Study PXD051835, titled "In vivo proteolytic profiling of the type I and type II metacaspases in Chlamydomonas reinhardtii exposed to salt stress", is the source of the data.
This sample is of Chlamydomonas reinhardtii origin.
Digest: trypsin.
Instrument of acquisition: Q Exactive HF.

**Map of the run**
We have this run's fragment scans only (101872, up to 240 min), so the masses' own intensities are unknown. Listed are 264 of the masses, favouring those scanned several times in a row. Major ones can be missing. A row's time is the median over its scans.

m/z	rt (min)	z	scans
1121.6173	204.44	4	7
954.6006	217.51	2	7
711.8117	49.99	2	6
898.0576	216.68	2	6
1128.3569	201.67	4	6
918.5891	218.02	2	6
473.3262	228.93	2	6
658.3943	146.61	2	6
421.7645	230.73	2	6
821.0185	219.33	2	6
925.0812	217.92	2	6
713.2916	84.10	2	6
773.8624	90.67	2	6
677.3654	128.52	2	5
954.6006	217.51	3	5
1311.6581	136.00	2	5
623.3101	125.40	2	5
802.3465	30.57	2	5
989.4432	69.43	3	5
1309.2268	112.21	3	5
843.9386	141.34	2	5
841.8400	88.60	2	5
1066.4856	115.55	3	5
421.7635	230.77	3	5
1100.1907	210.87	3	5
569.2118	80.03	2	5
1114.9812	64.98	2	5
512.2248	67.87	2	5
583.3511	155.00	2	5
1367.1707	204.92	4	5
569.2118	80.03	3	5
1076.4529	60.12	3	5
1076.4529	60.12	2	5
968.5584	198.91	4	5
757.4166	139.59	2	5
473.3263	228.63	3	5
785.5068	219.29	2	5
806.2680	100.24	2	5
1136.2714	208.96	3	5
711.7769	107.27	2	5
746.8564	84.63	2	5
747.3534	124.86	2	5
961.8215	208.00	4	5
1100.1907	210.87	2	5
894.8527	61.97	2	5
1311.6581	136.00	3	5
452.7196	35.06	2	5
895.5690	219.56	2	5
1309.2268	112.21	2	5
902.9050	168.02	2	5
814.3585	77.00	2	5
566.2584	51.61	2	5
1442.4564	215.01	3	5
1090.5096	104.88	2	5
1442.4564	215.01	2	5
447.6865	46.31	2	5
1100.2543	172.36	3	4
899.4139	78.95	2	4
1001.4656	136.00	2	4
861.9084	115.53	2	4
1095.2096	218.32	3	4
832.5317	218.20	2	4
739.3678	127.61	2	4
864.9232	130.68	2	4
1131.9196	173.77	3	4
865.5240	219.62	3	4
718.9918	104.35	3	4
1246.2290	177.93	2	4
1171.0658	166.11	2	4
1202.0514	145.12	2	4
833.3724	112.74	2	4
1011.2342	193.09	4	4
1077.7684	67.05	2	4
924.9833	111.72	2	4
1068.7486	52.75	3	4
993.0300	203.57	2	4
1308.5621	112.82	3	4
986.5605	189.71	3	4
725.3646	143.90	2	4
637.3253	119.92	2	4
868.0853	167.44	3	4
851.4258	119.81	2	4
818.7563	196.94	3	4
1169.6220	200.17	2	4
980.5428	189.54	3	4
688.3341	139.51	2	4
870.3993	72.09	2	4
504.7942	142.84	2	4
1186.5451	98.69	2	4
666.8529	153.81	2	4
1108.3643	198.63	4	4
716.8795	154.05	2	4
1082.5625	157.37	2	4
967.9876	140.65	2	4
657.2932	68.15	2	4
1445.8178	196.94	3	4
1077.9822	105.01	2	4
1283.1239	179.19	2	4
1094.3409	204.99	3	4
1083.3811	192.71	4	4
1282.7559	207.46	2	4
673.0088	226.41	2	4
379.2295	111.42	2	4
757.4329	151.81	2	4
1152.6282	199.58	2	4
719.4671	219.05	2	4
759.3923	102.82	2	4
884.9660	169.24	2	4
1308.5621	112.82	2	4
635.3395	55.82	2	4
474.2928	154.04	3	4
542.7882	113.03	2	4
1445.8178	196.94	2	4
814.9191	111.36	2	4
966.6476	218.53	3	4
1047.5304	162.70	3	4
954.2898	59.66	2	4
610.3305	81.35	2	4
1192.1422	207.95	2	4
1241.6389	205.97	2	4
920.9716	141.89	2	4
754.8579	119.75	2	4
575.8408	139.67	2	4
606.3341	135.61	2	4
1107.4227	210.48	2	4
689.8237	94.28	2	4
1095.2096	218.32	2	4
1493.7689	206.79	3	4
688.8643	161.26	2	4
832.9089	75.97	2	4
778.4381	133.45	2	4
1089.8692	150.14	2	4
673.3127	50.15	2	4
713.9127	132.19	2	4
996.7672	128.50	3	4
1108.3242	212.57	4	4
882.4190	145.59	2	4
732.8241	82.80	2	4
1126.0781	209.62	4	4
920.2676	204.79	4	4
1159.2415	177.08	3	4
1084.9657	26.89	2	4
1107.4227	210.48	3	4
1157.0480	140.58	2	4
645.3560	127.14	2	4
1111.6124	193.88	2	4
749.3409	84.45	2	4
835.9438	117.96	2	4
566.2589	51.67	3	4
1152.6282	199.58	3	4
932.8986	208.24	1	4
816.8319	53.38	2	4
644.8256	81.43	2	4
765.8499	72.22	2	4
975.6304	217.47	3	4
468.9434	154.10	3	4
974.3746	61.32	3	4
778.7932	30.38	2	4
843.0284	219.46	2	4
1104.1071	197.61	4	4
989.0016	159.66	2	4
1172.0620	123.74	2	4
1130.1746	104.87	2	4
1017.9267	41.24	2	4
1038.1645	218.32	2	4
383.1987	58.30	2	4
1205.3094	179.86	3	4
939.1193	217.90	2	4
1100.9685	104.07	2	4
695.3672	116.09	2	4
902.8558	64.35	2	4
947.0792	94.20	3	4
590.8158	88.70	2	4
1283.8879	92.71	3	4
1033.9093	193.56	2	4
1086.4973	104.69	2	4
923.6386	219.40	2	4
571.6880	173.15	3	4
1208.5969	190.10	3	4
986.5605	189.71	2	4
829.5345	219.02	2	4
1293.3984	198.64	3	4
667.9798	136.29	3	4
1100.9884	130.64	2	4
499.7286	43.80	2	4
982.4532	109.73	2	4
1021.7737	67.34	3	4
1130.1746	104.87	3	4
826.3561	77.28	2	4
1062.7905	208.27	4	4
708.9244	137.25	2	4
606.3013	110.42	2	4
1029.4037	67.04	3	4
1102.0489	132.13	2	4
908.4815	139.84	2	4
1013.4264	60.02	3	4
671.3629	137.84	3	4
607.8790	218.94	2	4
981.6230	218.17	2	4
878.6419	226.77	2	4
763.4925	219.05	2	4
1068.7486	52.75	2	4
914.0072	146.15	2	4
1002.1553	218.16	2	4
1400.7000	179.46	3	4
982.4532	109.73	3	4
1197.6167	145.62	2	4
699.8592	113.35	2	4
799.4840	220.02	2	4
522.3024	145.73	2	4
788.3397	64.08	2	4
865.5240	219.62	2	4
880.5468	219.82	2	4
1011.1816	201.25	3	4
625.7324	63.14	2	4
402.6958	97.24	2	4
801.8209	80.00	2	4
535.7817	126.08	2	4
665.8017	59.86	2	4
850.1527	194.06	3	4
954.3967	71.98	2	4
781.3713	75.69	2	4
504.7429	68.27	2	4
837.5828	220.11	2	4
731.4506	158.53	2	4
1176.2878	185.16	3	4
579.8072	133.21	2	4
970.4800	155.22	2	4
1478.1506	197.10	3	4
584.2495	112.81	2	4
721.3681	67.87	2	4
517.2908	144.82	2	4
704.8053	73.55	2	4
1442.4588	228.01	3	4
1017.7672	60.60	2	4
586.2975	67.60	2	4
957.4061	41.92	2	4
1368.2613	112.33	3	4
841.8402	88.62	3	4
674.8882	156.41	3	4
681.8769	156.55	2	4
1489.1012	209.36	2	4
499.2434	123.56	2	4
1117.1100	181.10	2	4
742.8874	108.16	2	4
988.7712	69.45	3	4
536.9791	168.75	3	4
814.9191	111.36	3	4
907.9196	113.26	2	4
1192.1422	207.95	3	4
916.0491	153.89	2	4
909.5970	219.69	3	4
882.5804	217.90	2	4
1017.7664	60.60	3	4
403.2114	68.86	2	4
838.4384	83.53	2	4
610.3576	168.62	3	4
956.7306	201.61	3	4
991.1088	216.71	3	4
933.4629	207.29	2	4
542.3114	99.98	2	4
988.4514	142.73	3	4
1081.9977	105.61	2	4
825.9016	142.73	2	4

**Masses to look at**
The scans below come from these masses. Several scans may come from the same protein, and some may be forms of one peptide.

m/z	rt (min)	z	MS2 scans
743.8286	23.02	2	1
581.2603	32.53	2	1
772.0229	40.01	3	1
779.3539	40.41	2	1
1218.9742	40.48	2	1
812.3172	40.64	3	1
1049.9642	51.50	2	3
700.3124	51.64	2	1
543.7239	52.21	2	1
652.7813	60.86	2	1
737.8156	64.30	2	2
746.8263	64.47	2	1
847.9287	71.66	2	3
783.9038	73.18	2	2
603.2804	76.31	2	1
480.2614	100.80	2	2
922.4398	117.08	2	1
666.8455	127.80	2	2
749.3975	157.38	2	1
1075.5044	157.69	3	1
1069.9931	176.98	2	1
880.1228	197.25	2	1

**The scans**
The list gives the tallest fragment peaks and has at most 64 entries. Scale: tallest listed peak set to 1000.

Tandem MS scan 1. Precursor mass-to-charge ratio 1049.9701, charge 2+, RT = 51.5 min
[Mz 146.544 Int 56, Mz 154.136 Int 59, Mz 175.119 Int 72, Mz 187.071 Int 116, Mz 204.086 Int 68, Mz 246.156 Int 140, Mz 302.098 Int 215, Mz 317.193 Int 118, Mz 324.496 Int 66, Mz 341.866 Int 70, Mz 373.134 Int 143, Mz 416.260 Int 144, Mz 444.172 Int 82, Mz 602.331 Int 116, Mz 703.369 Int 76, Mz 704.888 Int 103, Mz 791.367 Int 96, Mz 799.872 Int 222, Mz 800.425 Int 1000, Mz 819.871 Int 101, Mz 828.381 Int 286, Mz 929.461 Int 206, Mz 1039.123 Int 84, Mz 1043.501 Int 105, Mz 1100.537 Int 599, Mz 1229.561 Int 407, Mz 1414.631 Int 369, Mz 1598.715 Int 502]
Candidate: DADAAGPSGQEGNEPTGEVAAR (0.99)
Source protein: DNA replication licensing factor MCM3 (CHLRE_06g295700v5, A0A2K3DQK9)
Fragment ions: [(175.119, "y1"), (187.071, "b2"), (246.156, "y2"), (302.098, "b3"), (317.193, "y3"), (373.134, "b4"), (416.260, "y4"), (444.172, "b5"), (602.331, "y6"), (703.369, "y7"), (791.367, "y16-NH3++"), (799.872, "y16++"), (800.425, "y8"), (819.871, "y17-NH3++"), (828.381, "y17++"), (929.461, "y9"), (1043.501, "y10"), (1100.537, "y11"), (1229.561, "y12"), (1414.631, "y14"), (1598.715, "y16")]

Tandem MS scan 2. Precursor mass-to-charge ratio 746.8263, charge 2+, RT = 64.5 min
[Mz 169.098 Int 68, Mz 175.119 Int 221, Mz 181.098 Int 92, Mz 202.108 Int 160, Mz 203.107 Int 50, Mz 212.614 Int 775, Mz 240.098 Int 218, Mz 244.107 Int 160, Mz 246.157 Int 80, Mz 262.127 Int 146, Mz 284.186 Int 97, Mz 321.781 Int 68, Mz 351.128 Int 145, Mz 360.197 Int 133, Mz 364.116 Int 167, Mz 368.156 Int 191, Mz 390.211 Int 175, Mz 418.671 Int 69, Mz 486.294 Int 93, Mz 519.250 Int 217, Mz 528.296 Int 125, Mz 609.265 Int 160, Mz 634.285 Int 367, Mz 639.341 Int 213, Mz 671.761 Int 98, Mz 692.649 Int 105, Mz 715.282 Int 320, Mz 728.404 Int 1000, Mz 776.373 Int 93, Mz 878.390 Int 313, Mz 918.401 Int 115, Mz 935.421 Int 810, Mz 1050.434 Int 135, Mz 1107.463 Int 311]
Candidate: QQQGDGPFDEGSAR selected as M+1 (0.95)
Source protein: Uncharacterized protein (CHLRE_24g755747v5, A0A2K3CN41)
Fragment ions: [(175.119, "y1"), (240.098, "b2-NH3"), (246.157, "y2"), (368.156, "b3-NH3"), (390.211, "y4"), (519.250, "y5"), (609.265, "y12-H2O++"), (634.285, "y6"), (878.390, "y8"), (918.401, "y9-NH3"), (935.421, "y9"), (1050.434, "y10"), (1107.463, "y11")]

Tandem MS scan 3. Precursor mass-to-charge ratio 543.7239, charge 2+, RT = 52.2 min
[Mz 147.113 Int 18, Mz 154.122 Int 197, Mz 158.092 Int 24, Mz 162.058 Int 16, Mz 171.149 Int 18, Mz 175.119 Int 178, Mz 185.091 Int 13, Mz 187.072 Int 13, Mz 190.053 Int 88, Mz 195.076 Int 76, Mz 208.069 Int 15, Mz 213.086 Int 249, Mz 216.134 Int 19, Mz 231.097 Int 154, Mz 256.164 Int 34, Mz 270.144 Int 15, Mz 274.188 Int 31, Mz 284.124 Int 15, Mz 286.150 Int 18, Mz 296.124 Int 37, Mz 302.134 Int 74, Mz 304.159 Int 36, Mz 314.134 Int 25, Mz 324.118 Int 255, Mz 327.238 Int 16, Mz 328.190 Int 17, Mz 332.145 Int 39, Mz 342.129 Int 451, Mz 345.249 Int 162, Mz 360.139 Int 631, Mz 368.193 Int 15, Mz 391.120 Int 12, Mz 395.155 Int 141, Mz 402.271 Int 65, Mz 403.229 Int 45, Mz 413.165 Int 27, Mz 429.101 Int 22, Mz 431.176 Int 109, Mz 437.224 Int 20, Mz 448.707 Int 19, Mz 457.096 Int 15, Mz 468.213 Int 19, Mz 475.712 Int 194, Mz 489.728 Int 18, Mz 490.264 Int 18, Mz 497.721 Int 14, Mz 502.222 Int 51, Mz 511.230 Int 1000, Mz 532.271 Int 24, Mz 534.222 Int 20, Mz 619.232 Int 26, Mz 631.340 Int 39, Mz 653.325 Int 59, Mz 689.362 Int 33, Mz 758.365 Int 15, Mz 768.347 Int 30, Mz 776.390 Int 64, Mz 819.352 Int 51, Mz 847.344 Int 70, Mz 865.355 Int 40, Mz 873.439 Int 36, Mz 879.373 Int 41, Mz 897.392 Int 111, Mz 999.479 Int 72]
Candidate: (ac)-M(ox)EDYSEVR (0.90)
Source protein: DNA replication licensing factor MCM3 (CHLRE_06g295700v5, A0A2K3DQK9)
Fragment ions: [(158.092, "y1-NH3"), (162.058, "a1"), (175.119, "y1"), (190.053, "b1"), (274.188, "y2"), (403.229, "y3"), (490.264, "y4"), (653.325, "y5"), (768.347, "y6"), (879.373, "y7-H2O"), (897.392, "y7")]

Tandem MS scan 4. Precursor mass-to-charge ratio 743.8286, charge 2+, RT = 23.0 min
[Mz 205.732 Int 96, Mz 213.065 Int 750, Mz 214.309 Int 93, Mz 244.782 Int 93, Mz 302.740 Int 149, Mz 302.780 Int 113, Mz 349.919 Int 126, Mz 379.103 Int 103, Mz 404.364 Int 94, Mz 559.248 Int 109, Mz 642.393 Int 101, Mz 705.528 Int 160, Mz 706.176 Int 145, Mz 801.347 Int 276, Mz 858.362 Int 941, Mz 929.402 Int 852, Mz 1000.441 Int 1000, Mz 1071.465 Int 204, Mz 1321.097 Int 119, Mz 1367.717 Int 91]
Candidate: AASDAAAAGGGQGPDDR (0.90)
Source protein: Coenzyme Q-binding protein COQ10 START domain-containing protein (CHLRE_09g400627v5, A0A2K3DEZ2)
Fragment ions: [(559.248, "y5"), (801.347, "y8"), (858.362, "y9"), (929.402, "y10"), (1000.441, "y11"), (1071.465, "y12")]

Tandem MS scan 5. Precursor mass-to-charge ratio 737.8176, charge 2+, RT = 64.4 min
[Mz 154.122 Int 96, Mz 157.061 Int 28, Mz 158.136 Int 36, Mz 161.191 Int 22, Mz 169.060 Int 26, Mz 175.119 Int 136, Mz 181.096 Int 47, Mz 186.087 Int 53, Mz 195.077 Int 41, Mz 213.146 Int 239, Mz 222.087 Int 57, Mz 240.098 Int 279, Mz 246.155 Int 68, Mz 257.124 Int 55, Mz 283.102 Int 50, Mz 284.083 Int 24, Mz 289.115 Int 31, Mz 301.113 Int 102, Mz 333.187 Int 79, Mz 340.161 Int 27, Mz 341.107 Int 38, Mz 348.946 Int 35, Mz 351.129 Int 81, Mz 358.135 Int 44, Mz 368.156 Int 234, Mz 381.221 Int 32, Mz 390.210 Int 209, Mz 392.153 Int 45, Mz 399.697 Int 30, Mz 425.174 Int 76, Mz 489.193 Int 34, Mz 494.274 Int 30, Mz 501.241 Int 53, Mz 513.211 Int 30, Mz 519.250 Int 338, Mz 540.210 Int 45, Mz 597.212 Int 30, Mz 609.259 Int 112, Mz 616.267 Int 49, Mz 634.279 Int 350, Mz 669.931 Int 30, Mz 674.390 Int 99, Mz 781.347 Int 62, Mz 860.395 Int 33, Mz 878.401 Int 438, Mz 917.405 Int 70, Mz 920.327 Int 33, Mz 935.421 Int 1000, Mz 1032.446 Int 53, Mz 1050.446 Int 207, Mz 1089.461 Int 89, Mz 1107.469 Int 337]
Candidate: (pyro)-QQQGDGPFDEGSAR (0.99)
Source protein: Uncharacterized protein (CHLRE_24g755747v5, A0A2K3CN41)
Fragment ions: [(175.119, "y1"), (186.087, "QG internal"), (222.087, "b2-H2O"), (240.098, "b2"), (246.155, "y2"), (257.124, "QQ internal"), (301.113, "QGD internal"), (333.187, "y3"), (340.161, "a3"), (351.129, "b3-NH3"), (358.135, "QGDG internal"), (368.156, "b3"), (390.210, "y4"), (425.174, "b4"), (501.241, "y5-H2O"), (519.250, "y5"), (540.210, "b5"), (609.259, "y12-H2O++"), (616.267, "y6-H2O"), (634.279, "y6"), (781.347, "y7"), (860.395, "y8-H2O"), (878.401, "y8"), (917.405, "y9-H2O"), (935.421, "y9"), (1032.446, "y10-H2O"), (1050.446, "y10"), (1089.461, "y11-H2O"), (1107.469, "y11")]

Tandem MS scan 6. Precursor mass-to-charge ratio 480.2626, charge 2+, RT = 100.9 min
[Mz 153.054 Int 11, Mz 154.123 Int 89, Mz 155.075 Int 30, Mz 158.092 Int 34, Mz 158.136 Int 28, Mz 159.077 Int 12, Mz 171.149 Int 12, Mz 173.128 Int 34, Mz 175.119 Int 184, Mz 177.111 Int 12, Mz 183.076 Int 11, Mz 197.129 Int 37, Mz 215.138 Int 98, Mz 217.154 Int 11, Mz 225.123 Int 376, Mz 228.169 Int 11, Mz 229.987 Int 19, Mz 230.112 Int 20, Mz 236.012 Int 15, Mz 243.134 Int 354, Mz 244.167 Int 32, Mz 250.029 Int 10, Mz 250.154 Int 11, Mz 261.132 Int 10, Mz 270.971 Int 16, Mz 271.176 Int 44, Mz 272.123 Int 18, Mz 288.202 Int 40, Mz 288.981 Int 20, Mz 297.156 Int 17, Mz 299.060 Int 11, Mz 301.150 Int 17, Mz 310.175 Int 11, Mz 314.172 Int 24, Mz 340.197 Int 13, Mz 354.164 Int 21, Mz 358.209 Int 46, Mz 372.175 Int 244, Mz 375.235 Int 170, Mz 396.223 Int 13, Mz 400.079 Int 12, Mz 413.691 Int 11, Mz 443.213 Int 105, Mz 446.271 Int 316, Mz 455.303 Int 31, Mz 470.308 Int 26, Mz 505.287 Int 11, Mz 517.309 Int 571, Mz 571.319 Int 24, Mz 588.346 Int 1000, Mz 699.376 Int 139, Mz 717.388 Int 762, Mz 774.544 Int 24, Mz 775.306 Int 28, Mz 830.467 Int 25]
Candidate: (ac)-SIEAAASLR (0.99)
Source protein: Uncharacterized protein (CHLRE_01g057061v5, A0A2K3E8F3)
Fragment ions: [(158.092, "y1-NH3"), (159.077, "AS internal"), (175.119, "y1"), (215.138, "a2"), (225.123, "b2-H2O"), (230.112, "AAS internal"), (243.134, "b2"), (250.154, "y5-H2O++"), (271.176, "y2-NH3"), (272.123, "EAA internal"), (288.202, "y2"), (301.150, "AAAS internal"), (314.172, "IEA internal"), (354.164, "b3-H2O"), (358.209, "y3-NH3"), (372.175, "b3"), (375.235, "y3"), (443.213, "b4"), (446.271, "y4"), (517.309, "y5"), (571.319, "y6-NH3"), (588.346, "y6"), (699.376, "y7-H2O"), (717.388, "y7"), (830.467, "y8")]

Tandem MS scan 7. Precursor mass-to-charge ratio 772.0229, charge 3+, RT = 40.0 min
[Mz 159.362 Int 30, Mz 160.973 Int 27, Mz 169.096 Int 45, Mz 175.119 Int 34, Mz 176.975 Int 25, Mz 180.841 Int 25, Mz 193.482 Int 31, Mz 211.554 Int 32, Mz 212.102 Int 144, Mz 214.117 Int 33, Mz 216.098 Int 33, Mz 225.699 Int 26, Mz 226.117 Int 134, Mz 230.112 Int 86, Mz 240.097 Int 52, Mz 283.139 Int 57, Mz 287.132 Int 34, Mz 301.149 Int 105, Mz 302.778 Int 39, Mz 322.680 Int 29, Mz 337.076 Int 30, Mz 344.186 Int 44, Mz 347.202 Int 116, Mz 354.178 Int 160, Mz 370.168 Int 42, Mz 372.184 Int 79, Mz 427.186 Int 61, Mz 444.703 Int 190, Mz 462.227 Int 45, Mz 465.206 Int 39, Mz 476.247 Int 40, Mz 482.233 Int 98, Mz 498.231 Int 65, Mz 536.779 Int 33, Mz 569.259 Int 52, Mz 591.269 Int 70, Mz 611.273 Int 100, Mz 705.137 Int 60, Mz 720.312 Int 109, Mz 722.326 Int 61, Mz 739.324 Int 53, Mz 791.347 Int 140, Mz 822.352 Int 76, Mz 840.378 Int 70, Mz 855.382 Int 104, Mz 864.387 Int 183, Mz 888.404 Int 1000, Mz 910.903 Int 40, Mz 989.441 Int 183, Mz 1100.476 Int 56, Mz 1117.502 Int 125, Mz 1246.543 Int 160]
Candidate: ASAAASQPQQQEQTPAEEDTAR (0.99)
Source protein: Coenzyme Q-binding protein COQ10 START domain-containing protein (CHLRE_09g400627v5, A0A2K3DEZ2)
Fragment ions: [(169.096, "PA internal"), (175.119, "y1"), (212.102, "b3-H2O"), (214.117, "AAA internal"), (216.098, "SQ internal"), (226.117, "QP internal"), (230.112, "b3"), (283.139, "b4-H2O"), (287.132, "y5-H2O++"), (301.149, "b4"), (347.202, "y3"), (354.178, "b5-H2O"), (372.184, "b5"), (444.703, "y8++"), (462.227, "y4"), (482.233, "QPQQ internal"), (569.259, "b7-H2O"), (591.269, "y5"), (611.273, "PQQQE internal"), (720.312, "y6"), (791.347, "y7"), (855.382, "y15-H2O++"), (864.387, "y15++"), (888.404, "y8"), (989.441, "y9"), (1100.476, "y10-NH3"), (1117.502, "y10"), (1246.543, "y11")]

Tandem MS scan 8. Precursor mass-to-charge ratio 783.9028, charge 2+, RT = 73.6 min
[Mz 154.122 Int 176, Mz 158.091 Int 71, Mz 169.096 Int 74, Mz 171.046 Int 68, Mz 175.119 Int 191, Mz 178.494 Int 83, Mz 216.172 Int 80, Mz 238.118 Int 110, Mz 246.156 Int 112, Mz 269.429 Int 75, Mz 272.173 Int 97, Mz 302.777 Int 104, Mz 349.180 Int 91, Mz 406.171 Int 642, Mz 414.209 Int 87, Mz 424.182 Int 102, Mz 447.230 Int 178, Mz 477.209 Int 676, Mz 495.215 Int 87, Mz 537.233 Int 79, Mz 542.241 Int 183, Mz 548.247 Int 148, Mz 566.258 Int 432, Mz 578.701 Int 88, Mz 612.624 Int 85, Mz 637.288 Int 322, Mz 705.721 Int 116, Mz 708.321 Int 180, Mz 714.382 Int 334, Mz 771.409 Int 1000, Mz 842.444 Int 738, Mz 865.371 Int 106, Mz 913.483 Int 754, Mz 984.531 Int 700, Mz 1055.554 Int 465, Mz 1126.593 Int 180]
Candidate: QGPGTAAAAAGPAVAGSGR (0.99)
Source protein: Coenzyme Q-binding protein COQ10 START domain-containing protein (CHLRE_09g400627v5, A0A2K3DEZ2)
Fragment ions: [(158.091, "a2"), (169.096, "PA internal"), (175.119, "y1"), (424.182, "b5-NH3"), (447.230, "y5"), (495.215, "b6-NH3"), (566.258, "b7-NH3"), (637.288, "b8-NH3"), (714.382, "y8"), (771.409, "y9"), (842.444, "y10"), (913.483, "y11"), (1055.554, "y13"), (1126.593, "y14")]

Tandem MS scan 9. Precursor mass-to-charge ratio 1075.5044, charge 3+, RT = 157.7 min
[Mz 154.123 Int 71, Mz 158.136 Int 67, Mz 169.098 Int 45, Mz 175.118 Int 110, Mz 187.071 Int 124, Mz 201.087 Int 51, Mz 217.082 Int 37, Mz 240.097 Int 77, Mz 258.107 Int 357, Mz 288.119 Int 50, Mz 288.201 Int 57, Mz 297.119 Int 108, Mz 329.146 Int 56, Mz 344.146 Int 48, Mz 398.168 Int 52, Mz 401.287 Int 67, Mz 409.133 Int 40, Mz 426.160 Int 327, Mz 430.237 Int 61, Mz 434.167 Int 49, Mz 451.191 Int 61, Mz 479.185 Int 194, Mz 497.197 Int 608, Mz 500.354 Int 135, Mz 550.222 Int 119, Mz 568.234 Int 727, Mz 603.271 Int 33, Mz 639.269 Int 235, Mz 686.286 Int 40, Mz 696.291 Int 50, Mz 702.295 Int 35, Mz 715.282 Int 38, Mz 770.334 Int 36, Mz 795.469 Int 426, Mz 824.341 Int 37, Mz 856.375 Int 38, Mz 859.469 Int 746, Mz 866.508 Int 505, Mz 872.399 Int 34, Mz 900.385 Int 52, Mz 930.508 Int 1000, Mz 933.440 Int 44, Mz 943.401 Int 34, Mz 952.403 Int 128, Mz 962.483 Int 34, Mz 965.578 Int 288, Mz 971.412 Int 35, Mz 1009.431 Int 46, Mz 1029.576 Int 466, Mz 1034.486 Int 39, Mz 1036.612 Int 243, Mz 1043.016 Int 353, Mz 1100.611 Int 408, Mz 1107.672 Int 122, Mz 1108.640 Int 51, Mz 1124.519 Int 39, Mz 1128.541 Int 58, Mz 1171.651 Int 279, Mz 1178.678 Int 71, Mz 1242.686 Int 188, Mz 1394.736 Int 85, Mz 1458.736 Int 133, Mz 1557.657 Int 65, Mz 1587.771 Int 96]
Candidate: (pyro)-QQGEAAAGQQGDAEVDVESEAAAVAPM(ox)DVLLR (0.99)
Source protein: Uncharacterized protein (CHLRE_16g684900v5, A0A2K3CUT5)
Fragment ions: [(169.098, "AP internal"), (175.118, "y1"), (187.071, "GE internal"), (201.087, "EA internal"), (217.082, "ES internal"), (240.097, "b2"), (258.107, "GEA internal"), (288.119, "SEA internal"), (288.201, "y2"), (297.119, "b3"), (329.146, "GEAA internal"), (344.146, "EVD internal"), (398.168, "a4"), (401.287, "y3"), (409.133, "b4-NH3"), (426.160, "b4"), (430.237, "y7++"), (479.185, "b5-H2O"), (497.197, "b5"), (500.354, "y4"), (550.222, "b6-H2O"), (568.234, "b6"), (639.269, "b7"), (696.291, "b8"), (795.469, "y7-CH4SO"), (824.341, "b9"), (859.469, "y7"), (866.508, "y8-CH4SO"), (930.508, "y8"), (952.403, "b10"), (965.578, "y9-CH4SO"), (1009.431, "b11"), (1029.576, "y9"), (1036.612, "y10-CH4SO"), (1100.611, "y10"), (1128.541, "y22-NH3++"), (1171.651, "y11"), (1178.678, "y12-CH4SO"), (1242.686, "y12")]

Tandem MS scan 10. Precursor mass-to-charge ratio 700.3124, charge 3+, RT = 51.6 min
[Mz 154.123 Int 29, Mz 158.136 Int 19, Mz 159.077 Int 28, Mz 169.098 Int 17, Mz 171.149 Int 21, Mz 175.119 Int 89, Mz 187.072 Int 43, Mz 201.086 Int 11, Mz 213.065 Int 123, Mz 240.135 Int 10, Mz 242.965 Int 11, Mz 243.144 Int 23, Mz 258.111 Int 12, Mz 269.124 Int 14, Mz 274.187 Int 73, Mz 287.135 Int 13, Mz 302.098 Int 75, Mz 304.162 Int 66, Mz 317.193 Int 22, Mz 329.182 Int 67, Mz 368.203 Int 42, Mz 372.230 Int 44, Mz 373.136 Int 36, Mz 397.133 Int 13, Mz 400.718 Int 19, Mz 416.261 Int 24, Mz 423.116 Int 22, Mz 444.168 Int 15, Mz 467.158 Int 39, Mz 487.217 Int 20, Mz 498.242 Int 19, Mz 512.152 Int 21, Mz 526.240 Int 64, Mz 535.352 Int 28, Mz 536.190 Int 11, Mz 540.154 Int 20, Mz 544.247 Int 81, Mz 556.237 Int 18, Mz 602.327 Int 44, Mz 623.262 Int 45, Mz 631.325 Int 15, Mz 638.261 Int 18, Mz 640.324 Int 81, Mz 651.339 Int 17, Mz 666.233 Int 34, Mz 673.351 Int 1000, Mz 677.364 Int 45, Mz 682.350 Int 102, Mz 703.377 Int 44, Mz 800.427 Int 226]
The same neutral mass as scan 1, at another charge and at about the same time. The peaks in common include that scan's b4, b5, y1, y3, y4, y6, y7 and y8.
Candidate: DADAAGPSGQEGNEPTGEVAAR (0.90)
Source protein: DNA replication licensing factor MCM3 (CHLRE_06g295700v5, A0A2K3DQK9)
Fragment ions: [(159.077, "a2"), (175.119, "y1"), (187.072, "b2"), (258.111, "ADA internal"), (302.098, "b3"), (317.193, "y3"), (373.136, "b4"), (400.718, "y8++"), (416.261, "y4"), (444.168, "b5"), (556.237, "PSGQEG internal"), (602.327, "y6"), (703.377, "y7"), (800.427, "y8")]

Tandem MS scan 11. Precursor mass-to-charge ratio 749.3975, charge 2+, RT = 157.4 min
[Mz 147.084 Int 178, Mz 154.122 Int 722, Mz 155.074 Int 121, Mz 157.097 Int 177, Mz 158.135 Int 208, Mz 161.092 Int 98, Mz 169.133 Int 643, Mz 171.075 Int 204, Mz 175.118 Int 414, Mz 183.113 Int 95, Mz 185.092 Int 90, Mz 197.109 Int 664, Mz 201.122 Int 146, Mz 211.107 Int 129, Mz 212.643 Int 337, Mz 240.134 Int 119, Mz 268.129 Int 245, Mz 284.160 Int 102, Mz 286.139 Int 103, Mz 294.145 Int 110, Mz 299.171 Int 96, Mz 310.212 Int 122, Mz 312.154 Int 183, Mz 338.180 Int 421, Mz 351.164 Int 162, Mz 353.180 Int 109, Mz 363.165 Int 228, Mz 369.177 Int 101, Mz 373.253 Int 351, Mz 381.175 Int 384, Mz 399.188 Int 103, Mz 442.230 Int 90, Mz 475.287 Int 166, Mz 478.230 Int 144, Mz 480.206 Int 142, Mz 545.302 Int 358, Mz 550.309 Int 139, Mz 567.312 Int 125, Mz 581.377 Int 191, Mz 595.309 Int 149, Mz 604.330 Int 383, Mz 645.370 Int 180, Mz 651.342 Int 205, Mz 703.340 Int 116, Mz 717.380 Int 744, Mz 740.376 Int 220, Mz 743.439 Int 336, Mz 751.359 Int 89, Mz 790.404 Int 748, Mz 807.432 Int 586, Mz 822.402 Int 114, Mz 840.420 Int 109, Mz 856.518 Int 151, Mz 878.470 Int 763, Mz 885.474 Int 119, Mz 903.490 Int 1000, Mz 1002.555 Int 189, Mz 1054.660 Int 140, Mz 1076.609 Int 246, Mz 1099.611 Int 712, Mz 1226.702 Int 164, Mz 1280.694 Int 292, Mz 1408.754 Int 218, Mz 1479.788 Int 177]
Candidate: (pyro)-QVTSPVLWENTIK (0.99)
Source protein: Malonyl-CoA:ACP transacylase (MAT) domain-containing protein (CHLRE_14g621650v5, A0A2K3CY26)
Fragment ions: [(183.113, "a2"), (211.107, "b2"), (268.129, "TSP-H2O internal"), (284.160, "a3"), (286.139, "TSP internal"), (294.145, "b3-H2O"), (310.212, "PVL internal"), (312.154, "b3"), (381.175, "b4-H2O"), (399.188, "b4"), (475.287, "y4"), (478.230, "b5-H2O"), (550.309, "y9++"), (567.312, "a6"), (595.309, "b6"), (604.330, "y5"), (790.404, "y6"), (885.474, "y7-H2O"), (903.490, "y7"), (1002.555, "y8"), (1099.611, "y9")]

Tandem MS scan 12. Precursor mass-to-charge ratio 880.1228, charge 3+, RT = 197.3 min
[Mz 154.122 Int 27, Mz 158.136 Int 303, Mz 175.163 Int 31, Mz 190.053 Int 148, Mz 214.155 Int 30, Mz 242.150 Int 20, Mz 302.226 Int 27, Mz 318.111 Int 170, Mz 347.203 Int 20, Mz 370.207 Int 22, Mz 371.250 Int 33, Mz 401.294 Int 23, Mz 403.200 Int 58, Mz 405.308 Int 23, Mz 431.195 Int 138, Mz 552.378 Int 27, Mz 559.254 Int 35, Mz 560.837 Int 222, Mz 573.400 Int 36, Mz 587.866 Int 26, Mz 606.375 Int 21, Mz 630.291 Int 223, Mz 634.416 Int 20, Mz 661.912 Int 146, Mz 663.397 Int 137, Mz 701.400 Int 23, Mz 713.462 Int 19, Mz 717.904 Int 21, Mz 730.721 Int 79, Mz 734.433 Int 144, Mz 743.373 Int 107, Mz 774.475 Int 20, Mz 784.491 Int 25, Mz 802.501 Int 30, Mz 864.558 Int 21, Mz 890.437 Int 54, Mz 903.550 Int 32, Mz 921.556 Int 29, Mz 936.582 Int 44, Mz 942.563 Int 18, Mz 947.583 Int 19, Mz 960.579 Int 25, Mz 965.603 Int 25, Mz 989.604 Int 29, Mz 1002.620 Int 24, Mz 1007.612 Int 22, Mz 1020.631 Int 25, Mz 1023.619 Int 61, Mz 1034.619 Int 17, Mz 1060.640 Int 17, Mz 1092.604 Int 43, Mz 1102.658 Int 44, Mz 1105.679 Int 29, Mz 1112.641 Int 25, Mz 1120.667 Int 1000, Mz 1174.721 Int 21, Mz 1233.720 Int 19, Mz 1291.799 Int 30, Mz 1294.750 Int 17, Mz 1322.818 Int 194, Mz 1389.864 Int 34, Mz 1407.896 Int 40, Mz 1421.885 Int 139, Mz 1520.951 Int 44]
Candidate: unassigned

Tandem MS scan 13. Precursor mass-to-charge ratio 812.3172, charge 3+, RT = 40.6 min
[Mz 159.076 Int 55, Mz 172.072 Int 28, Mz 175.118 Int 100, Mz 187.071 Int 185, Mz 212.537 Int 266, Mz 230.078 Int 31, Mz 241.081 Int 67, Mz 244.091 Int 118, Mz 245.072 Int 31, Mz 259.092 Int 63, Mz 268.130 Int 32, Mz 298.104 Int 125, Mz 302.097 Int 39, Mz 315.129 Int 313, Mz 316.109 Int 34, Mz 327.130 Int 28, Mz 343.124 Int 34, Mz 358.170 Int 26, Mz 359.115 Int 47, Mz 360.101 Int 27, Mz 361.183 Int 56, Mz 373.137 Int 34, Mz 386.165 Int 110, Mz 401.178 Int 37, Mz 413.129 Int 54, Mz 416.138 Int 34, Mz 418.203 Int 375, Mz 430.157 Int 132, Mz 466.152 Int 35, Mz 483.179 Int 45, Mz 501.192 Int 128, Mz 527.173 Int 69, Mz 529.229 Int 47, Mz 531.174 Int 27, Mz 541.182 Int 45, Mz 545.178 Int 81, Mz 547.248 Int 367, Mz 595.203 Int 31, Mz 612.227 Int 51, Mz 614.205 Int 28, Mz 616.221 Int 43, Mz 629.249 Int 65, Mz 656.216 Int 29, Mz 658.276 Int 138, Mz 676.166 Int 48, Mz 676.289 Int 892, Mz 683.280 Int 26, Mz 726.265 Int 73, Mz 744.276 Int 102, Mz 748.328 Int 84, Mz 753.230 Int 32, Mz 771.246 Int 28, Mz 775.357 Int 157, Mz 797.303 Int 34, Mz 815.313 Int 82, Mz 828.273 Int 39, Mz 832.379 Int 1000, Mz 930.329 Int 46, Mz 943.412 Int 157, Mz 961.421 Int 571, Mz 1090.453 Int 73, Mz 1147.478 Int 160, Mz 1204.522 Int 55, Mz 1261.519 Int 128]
Candidate: ADQADQDADEDGGGEEGVEEGGER (0.99)
Source protein: PUM-HD domain-containing protein (CHLRE_12g528950v5, A0A2K3D4N6)
Fragment ions: [(159.076, "a2"), (172.072, "GGG internal"), (175.118, "y1"), (187.071, "b2"), (230.078, "DGG internal"), (241.081, "EE-H2O internal"), (244.091, "DQ internal"), (259.092, "EE internal"), (298.104, "b3-NH3"), (302.097, "DAD internal"), (315.129, "b3"), (358.170, "a4"), (360.101, "DED internal"), (361.183, "y3"), (373.137, "GGEE internal"), (386.165, "b4"), (401.178, "y4-NH3"), (418.203, "y4"), (430.157, "DQAD internal"), (483.179, "b5-H2O"), (501.192, "b5"), (529.229, "y5-H2O"), (547.248, "y5"), (612.227, "b6-NH3"), (629.249, "b6"), (658.276, "y6-H2O"), (676.289, "y6"), (726.265, "b7-H2O"), (744.276, "b7"), (775.357, "y7"), (797.303, "b8-H2O"), (815.313, "b8"), (832.379, "y8"), (930.329, "b9"), (943.412, "y9-H2O"), (961.421, "y9"), (1090.453, "y10"), (1147.478, "y11"), (1261.519, "y13")]

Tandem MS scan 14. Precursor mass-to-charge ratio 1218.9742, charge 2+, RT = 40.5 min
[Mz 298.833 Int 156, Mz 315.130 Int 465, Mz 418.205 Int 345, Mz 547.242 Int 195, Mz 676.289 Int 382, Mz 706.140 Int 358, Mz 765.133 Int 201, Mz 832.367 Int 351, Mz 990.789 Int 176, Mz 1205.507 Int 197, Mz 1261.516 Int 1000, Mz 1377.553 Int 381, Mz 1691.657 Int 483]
Candidate: ADQADQDADEDGGGEEGVEEGGER selected as M+2 (0.90)
Source protein: PUM-HD domain-containing protein (CHLRE_12g528950v5, A0A2K3D4N6)
Fragment ions: [(315.130, "b3"), (418.205, "y4"), (547.242, "y5"), (676.289, "y6"), (832.367, "y8"), (1261.516, "y13"), (1691.657, "y17")]

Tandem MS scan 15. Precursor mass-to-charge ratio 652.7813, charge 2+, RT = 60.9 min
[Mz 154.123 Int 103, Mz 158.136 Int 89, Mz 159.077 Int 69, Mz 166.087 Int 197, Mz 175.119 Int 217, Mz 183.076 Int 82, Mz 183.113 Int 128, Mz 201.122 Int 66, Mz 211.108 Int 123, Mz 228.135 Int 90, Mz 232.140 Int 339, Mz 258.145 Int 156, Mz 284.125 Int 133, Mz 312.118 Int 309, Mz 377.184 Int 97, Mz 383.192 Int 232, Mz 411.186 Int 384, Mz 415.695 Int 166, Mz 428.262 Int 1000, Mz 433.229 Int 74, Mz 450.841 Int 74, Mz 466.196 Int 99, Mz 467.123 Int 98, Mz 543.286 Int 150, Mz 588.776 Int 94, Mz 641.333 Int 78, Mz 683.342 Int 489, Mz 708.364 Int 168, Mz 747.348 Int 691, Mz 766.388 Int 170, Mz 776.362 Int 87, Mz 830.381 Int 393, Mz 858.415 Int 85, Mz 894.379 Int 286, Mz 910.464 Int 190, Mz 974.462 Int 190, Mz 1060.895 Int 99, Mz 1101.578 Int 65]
Candidate: (pyro)-QAEVM(ox)GM(ox)DPVGR (0.99)
Source protein: Flagellar associated protein (CHLRE_05g238280v5, A0A2K3DSZ7)
Fragment ions: [(175.119, "y1"), (183.076, "b2"), (232.140, "y2"), (284.125, "a3"), (312.118, "b3"), (383.192, "a4"), (411.186, "b4"), (428.262, "y4"), (467.123, "M(ox)GM(ox)D internal"), (543.286, "y5"), (683.342, "y7-CH4SO"), (747.348, "y7"), (830.381, "y8-CH4SO"), (894.379, "y8")]

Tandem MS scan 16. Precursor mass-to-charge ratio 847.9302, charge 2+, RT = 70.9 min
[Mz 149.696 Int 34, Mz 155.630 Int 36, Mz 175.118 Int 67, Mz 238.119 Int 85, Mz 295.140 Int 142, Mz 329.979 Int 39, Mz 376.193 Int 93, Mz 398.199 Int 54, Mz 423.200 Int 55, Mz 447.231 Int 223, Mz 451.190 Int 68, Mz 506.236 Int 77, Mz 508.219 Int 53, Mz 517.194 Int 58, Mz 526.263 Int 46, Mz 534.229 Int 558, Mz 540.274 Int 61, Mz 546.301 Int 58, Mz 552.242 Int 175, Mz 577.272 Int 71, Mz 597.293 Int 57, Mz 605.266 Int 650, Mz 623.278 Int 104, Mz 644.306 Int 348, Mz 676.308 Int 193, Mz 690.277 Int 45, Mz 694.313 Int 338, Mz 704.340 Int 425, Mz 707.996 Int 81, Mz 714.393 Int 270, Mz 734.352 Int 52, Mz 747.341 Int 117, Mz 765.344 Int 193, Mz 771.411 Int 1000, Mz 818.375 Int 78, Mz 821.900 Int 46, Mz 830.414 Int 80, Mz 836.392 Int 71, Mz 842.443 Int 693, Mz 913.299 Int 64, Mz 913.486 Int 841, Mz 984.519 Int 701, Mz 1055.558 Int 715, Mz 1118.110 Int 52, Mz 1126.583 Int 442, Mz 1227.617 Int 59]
Compared with scan 8, the neutral mass is about 128.05 Da heavier. Shared peaks include that scan's y1, y5, y8, y9, y10, y11, y13 and y14.
Candidate: QQGPGTAAAAAGPAVAGSGR (0.99)
Source protein: Coenzyme Q-binding protein COQ10 START domain-containing protein (CHLRE_09g400627v5, A0A2K3DEZ2)
Fragment ions: [(175.118, "y1"), (376.193, "y4"), (447.231, "y5"), (451.190, "b5-NH3"), (546.301, "y6"), (552.242, "b6-NH3"), (623.278, "b7-NH3"), (694.313, "b8-NH3"), (714.393, "y8"), (765.344, "b9-NH3"), (771.411, "y9"), (836.392, "b10-NH3"), (842.443, "y10"), (913.486, "y11"), (984.519, "y12"), (1055.558, "y13"), (1126.583, "y14")]

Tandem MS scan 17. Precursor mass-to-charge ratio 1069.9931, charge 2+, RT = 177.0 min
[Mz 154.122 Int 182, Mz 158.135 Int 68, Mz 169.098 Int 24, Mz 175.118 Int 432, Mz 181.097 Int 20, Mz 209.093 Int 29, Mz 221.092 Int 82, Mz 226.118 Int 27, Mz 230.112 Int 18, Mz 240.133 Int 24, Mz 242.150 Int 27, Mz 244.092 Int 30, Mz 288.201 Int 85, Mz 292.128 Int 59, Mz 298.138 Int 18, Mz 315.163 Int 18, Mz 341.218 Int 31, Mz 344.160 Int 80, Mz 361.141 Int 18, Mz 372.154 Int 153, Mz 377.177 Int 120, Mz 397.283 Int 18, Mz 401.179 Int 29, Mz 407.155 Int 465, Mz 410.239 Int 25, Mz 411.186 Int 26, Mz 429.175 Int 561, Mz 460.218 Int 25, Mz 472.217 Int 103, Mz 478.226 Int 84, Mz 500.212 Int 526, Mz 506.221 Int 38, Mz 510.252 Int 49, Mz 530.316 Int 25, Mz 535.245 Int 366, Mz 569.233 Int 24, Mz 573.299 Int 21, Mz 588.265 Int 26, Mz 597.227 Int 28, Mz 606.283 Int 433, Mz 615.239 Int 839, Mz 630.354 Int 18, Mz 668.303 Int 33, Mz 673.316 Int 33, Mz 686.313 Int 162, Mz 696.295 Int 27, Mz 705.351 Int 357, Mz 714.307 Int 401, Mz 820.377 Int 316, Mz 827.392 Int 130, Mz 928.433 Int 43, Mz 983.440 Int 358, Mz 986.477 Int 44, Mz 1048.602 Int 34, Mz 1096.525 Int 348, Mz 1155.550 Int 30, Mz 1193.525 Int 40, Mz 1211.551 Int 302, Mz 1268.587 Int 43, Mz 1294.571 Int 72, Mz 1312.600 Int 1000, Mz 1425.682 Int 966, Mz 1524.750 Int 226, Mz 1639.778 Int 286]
Candidate: (pyro)-QPYGADVITDLYDVAGTSDR (0.99)
Source protein: PUM-HD domain-containing protein (CHLRE_12g528950v5, A0A2K3D4N6)
Fragment ions: [(175.118, "y1"), (181.097, "a2"), (209.093, "b2"), (221.092, "YG internal"), (230.112, "AGT internal"), (244.092, "GAD internal"), (292.128, "YGA internal"), (344.160, "a3"), (372.154, "b3"), (377.177, "y3"), (401.179, "a4"), (407.155, "YGAD internal"), (429.175, "b4"), (460.218, "y4-H2O"), (472.217, "a5"), (478.226, "y4"), (500.212, "b5"), (535.245, "y5"), (597.227, "b6-H2O"), (606.283, "y6"), (615.239, "b6"), (686.313, "a7"), (696.295, "b7-H2O"), (705.351, "y7"), (714.307, "b7"), (820.377, "y8"), (827.392, "b8"), (928.433, "b9"), (983.440, "y9"), (1096.525, "y10"), (1211.551, "y11"), (1312.600, "y12"), (1425.682, "y13"), (1524.750, "y14"), (1639.778, "y15")]

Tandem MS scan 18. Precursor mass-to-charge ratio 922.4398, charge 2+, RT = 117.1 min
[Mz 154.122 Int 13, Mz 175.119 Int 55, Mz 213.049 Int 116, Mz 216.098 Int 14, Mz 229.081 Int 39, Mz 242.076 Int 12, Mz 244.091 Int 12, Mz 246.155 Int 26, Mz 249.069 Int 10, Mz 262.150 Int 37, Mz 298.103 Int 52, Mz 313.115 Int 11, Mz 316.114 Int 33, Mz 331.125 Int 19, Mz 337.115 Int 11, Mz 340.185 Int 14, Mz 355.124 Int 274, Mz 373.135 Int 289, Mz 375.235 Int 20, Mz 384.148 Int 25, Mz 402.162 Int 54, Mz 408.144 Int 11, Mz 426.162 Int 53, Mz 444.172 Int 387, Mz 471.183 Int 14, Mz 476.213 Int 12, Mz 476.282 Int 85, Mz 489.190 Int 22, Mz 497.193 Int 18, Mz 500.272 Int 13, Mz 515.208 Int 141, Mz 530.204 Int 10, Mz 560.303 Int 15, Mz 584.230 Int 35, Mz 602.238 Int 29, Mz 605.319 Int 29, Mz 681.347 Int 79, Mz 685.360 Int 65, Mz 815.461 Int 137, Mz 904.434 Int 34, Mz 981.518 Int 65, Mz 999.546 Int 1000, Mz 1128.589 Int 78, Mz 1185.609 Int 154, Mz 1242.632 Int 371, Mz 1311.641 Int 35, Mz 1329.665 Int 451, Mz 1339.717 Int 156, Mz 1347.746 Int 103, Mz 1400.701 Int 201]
Candidate: (ac)-ADSGAASGGEPSPLETLSR (0.99)
Source protein: Mitochondrial inner membrane protease ATP23 (CHLRE_17g697934v5, A0A2K3CNP6)
Fragment ions: [(175.119, "y1"), (216.098, "SGA internal"), (229.081, "b2"), (244.091, "GGE internal"), (262.150, "y2"), (298.103, "b3-H2O"), (316.114, "b3"), (331.125, "DSGA internal"), (340.185, "PLE internal"), (355.124, "b4-H2O"), (373.135, "b4"), (375.235, "y3"), (426.162, "b5-H2O"), (444.172, "b5"), (476.282, "y4"), (497.193, "b6-H2O"), (500.272, "y9++"), (515.208, "b6"), (584.230, "b7-H2O"), (602.238, "b7"), (605.319, "y5"), (815.461, "y7"), (999.546, "y9"), (1128.589, "y10"), (1185.609, "y11"), (1242.632, "y12"), (1311.641, "y13-H2O"), (1329.665, "y13"), (1400.701, "y14")]

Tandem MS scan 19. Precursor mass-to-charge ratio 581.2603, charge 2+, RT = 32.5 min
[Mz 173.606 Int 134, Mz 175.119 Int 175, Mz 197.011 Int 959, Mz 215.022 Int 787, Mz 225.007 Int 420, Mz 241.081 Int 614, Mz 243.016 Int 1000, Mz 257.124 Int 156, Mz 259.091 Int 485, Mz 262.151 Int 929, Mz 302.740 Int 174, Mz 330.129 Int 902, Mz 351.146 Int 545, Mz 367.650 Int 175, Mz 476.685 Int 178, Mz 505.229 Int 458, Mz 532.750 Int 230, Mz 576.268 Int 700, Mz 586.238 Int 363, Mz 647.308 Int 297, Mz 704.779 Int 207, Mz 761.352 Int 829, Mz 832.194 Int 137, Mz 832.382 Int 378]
Candidate: (ac)-SEAANAAGADSR (0.99)
Source protein: Uncharacterized protein (CHLRE_13g583700v5, A0A2K3D0N2)
Fragment ions: [(175.119, "y1"), (241.081, "b2-H2O"), (257.124, "AAN internal"), (259.091, "b2"), (262.151, "y2"), (330.129, "b3"), (505.229, "y5"), (576.268, "y6"), (586.238, "b6"), (647.308, "y7"), (761.352, "y8"), (832.382, "y9")]

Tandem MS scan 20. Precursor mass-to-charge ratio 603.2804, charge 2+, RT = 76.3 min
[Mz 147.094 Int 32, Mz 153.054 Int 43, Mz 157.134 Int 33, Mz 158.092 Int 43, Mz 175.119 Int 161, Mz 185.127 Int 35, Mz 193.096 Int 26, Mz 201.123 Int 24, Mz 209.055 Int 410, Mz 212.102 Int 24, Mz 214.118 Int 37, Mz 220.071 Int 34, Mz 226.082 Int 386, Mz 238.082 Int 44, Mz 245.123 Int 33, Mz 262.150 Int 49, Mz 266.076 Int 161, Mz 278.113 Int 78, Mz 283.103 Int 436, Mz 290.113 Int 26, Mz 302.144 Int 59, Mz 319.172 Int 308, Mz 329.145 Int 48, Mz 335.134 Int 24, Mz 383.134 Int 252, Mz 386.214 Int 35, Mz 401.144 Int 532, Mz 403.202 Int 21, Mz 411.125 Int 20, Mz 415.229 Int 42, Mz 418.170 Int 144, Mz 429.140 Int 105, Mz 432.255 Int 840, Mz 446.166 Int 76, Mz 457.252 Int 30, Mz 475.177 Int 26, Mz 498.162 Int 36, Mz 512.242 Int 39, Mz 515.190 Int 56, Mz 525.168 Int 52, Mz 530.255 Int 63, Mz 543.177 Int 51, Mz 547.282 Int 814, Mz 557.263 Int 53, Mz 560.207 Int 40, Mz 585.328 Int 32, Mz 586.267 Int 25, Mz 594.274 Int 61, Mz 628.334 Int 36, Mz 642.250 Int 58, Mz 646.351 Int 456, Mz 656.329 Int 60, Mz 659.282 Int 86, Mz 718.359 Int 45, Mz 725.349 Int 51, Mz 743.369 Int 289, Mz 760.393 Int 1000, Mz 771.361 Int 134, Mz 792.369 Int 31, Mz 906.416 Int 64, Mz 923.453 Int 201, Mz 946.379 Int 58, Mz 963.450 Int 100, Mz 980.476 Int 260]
Candidate: (pyro)-QNGYNVDLGSR (0.99)
Source protein: Uncharacterized protein (CHLRE_09g386550v5, A8J1B8)
Fragment ions: [(158.092, "y1-NH3"), (175.119, "y1"), (209.055, "b2-NH3"), (214.118, "NV internal"), (226.082, "b2"), (245.123, "y2-NH3"), (262.150, "y2"), (266.076, "b3-NH3"), (278.113, "YN internal"), (283.103, "b3"), (302.144, "y3-NH3"), (319.172, "y3"), (329.145, "NVD internal"), (335.134, "NGY internal"), (415.229, "y4-NH3"), (418.170, "a4"), (429.140, "b4-NH3"), (432.255, "y4"), (446.166, "b4"), (530.255, "y5-NH3"), (543.177, "b5-NH3"), (547.282, "y5"), (560.207, "b5"), (594.274, "precursor-H2O++"), (628.334, "y6-H2O"), (642.250, "b6-NH3"), (646.351, "y6"), (659.282, "b6"), (743.369, "y7-NH3"), (760.393, "y7"), (923.453, "y8"), (963.450, "y9-NH3"), (980.476, "y9")]

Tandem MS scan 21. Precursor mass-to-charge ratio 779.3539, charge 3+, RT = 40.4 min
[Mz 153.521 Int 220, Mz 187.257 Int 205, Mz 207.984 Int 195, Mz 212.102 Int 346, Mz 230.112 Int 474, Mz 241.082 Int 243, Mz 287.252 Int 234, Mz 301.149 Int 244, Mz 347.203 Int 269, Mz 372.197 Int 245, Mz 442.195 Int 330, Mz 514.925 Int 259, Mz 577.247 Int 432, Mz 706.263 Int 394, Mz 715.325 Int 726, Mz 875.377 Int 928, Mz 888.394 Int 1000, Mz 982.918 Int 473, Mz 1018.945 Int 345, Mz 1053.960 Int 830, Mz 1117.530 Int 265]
Candidate: ASAAASQPQQQEQTPAEEDTAR, carrying a sodium ion in place of a proton (+21.982 Da) at an undetermined site (0.40); something unlisted (0.60)
Source protein: Coenzyme Q-binding protein COQ10 START domain-containing protein (CHLRE_09g400627v5, A0A2K3DEZ2), if the peptide is right
Fragment ions: [(212.102, "b3-H2O"), (230.112, "b3"), (301.149, "b4"), (347.203, "y3"), (875.377, "y15++"), (888.394, "y8"), (982.918, "y17++"), (1053.960, "y19++")]

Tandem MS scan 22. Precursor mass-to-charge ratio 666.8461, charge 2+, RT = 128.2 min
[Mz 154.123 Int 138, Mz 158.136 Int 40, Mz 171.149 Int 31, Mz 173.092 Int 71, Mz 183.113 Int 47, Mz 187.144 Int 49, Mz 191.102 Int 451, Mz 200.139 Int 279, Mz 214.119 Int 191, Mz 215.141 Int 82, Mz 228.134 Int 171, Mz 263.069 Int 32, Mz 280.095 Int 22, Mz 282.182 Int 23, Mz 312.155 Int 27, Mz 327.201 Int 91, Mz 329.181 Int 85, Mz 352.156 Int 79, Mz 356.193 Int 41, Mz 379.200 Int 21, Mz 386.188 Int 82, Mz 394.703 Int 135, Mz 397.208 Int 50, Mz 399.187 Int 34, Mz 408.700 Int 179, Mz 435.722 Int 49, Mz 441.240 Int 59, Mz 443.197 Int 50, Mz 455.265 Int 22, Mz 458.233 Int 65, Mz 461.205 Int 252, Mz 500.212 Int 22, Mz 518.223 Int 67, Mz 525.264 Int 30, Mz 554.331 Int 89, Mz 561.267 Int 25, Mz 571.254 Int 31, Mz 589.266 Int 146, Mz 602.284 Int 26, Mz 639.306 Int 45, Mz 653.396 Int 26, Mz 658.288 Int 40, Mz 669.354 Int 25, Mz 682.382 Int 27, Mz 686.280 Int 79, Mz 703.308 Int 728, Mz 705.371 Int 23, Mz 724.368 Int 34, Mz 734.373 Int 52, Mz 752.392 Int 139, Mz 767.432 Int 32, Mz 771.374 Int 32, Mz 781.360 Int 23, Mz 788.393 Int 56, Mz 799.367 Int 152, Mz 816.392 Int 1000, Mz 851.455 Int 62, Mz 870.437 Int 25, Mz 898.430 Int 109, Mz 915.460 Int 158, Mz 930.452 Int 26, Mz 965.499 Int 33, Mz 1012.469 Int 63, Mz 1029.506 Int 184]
Candidate: M(ox)DK(but)GANIVNITA (0.90)
Source protein: Malonyl-CoA:ACP transacylase (MAT) domain-containing protein (CHLRE_14g621650v5, A0A2K3CY26)
Fragment ions: [(173.092, "y2-H2O"), (191.102, "y2"), (200.139, "NI-CO internal"), (214.119, "VN internal"), (228.134, "NI internal"), (263.069, "b2"), (327.201, "K(but)GA internal"), (329.181, "NIT internal"), (352.156, "b6++"), (356.193, "GANI internal"), (397.208, "b3-CH4SO"), (408.700, "b7++"), (443.197, "b3-H2O"), (458.233, "b8++"), (461.205, "b3"), (500.212, "b4-H2O"), (518.223, "b4"), (525.264, "b5-CH4SO"), (561.267, "a5"), (571.254, "b5-H2O"), (589.266, "b5"), (639.306, "b6-CH4SO"), (686.280, "b6-NH3"), (703.308, "b6"), (752.392, "b7-CH4SO"), (788.393, "a7"), (799.367, "b7-NH3"), (816.392, "b7"), (898.430, "b8-NH3"), (915.460, "b8"), (965.499, "b9-CH4SO"), (1012.469, "b9-NH3"), (1029.506, "b9")]

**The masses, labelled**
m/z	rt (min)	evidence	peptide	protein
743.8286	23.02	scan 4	AASDAAAAGGGQGPDDR	Coenzyme Q-binding protein COQ10 START domain-containing protein (A0A2K3DEZ2)
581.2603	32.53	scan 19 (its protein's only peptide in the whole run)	(ac)-SEAANAAGADSR	Uncharacterized protein (A0A2K3D0N2) (rests on one peptide)
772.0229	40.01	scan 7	ASAAASQPQQQEQTPAEEDTAR	Coenzyme Q-binding protein COQ10 START domain-containing protein (A0A2K3DEZ2)
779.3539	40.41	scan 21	ASAAASQPQQQEQTPAEEDTAR with a sodium ion in place of a proton (+21.982 Da) (unlocalised) (only a guess)	Coenzyme Q-binding protein COQ10 START domain-containing protein (A0A2K3DEZ2), if the peptide is right
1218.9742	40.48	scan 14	ADQADQDADEDGGGEEGVEEGGER selected as M+2	PUM-HD domain-containing protein (A0A2K3D4N6)
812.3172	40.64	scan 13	ADQADQDADEDGGGEEGVEEGGER	PUM-HD domain-containing protein (A0A2K3D4N6)
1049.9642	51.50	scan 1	DADAAGPSGQEGNEPTGEVAAR	DNA replication licensing factor MCM3 (A0A2K3DQK9)
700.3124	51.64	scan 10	DADAAGPSGQEGNEPTGEVAAR	DNA replication licensing factor MCM3 (A0A2K3DQK9)
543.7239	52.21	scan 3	(ac)-M(ox)EDYSEVR	DNA replication licensing factor MCM3 (A0A2K3DQK9)
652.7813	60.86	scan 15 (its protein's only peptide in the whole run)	(pyro)-QAEVM(ox)GM(ox)DPVGR	Flagellar associated protein (A0A2K3DSZ7) (rests on one peptide)
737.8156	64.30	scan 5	(pyro)-QQQGDGPFDEGSAR	Uncharacterized protein (A0A2K3CN41)
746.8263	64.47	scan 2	QQQGDGPFDEGSAR selected as M+1	Uncharacterized protein (A0A2K3CN41)
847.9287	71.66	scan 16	QQGPGTAAAAAGPAVAGSGR	Coenzyme Q-binding protein COQ10 START domain-containing protein (A0A2K3DEZ2)
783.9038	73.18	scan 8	QGPGTAAAAAGPAVAGSGR	Coenzyme Q-binding protein COQ10 START domain-containing protein (A0A2K3DEZ2)
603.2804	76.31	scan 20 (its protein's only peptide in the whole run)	(pyro)-QNGYNVDLGSR	Uncharacterized protein (A8J1B8) (rests on one peptide)
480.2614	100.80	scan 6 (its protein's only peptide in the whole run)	(ac)-SIEAAASLR	Uncharacterized protein (A0A2K3E8F3) (rests on one peptide)
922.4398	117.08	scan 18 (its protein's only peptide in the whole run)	(ac)-ADSGAASGGEPSPLETLSR	Mitochondrial inner membrane protease ATP23 (A0A2K3CNP6) (rests on one peptide)
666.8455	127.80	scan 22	M(ox)DK(but)GANIVNITA	Malonyl-CoA:ACP transacylase (MAT) domain-containing protein (A0A2K3CY26)
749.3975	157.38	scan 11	(pyro)-QVTSPVLWENTIK	Malonyl-CoA:ACP transacylase (MAT) domain-containing protein (A0A2K3CY26)
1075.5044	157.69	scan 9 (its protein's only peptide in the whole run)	(pyro)-QQGEAAAGQQGDAEVDVESEAAAVAPM(ox)DVLLR	Uncharacterized protein (A0A2K3CUT5) (rests on one peptide)
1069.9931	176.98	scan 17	(pyro)-QPYGADVITDLYDVAGTSDR	PUM-HD domain-containing protein (A0A2K3D4N6)
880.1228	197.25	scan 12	unknown	-

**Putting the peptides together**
- Scans 1, 3 and 10: 2 peptides of DNA replication licensing factor MCM3 (CHLRE_06g295700v5, A0A2K3DQK9). These scans cover residues 1-8 and 757-778 of its 912 residues.
- Scans 4, 7, 8 and 16: 4 peptides of Coenzyme Q-binding protein COQ10 START domain-containing protein (CHLRE_09g400627v5, A0A2K3DEZ2). These scans cover residues 317-358 and 383-399 of its 414 residues. Scan 21 may belong here too.
- Scans 11 and 22: 2 peptides of Malonyl-CoA:ACP transacylase (MAT) domain-containing protein (CHLRE_14g621650v5, A0A2K3CY26). These scans cover residues 300-312 and 338-349 of its 349 residues.
- Scans 13, 14 and 17: 2 peptides of PUM-HD domain-containing protein (CHLRE_12g528950v5, A0A2K3D4N6). These scans cover residues 195-214 and 495-518 of its 796 residues.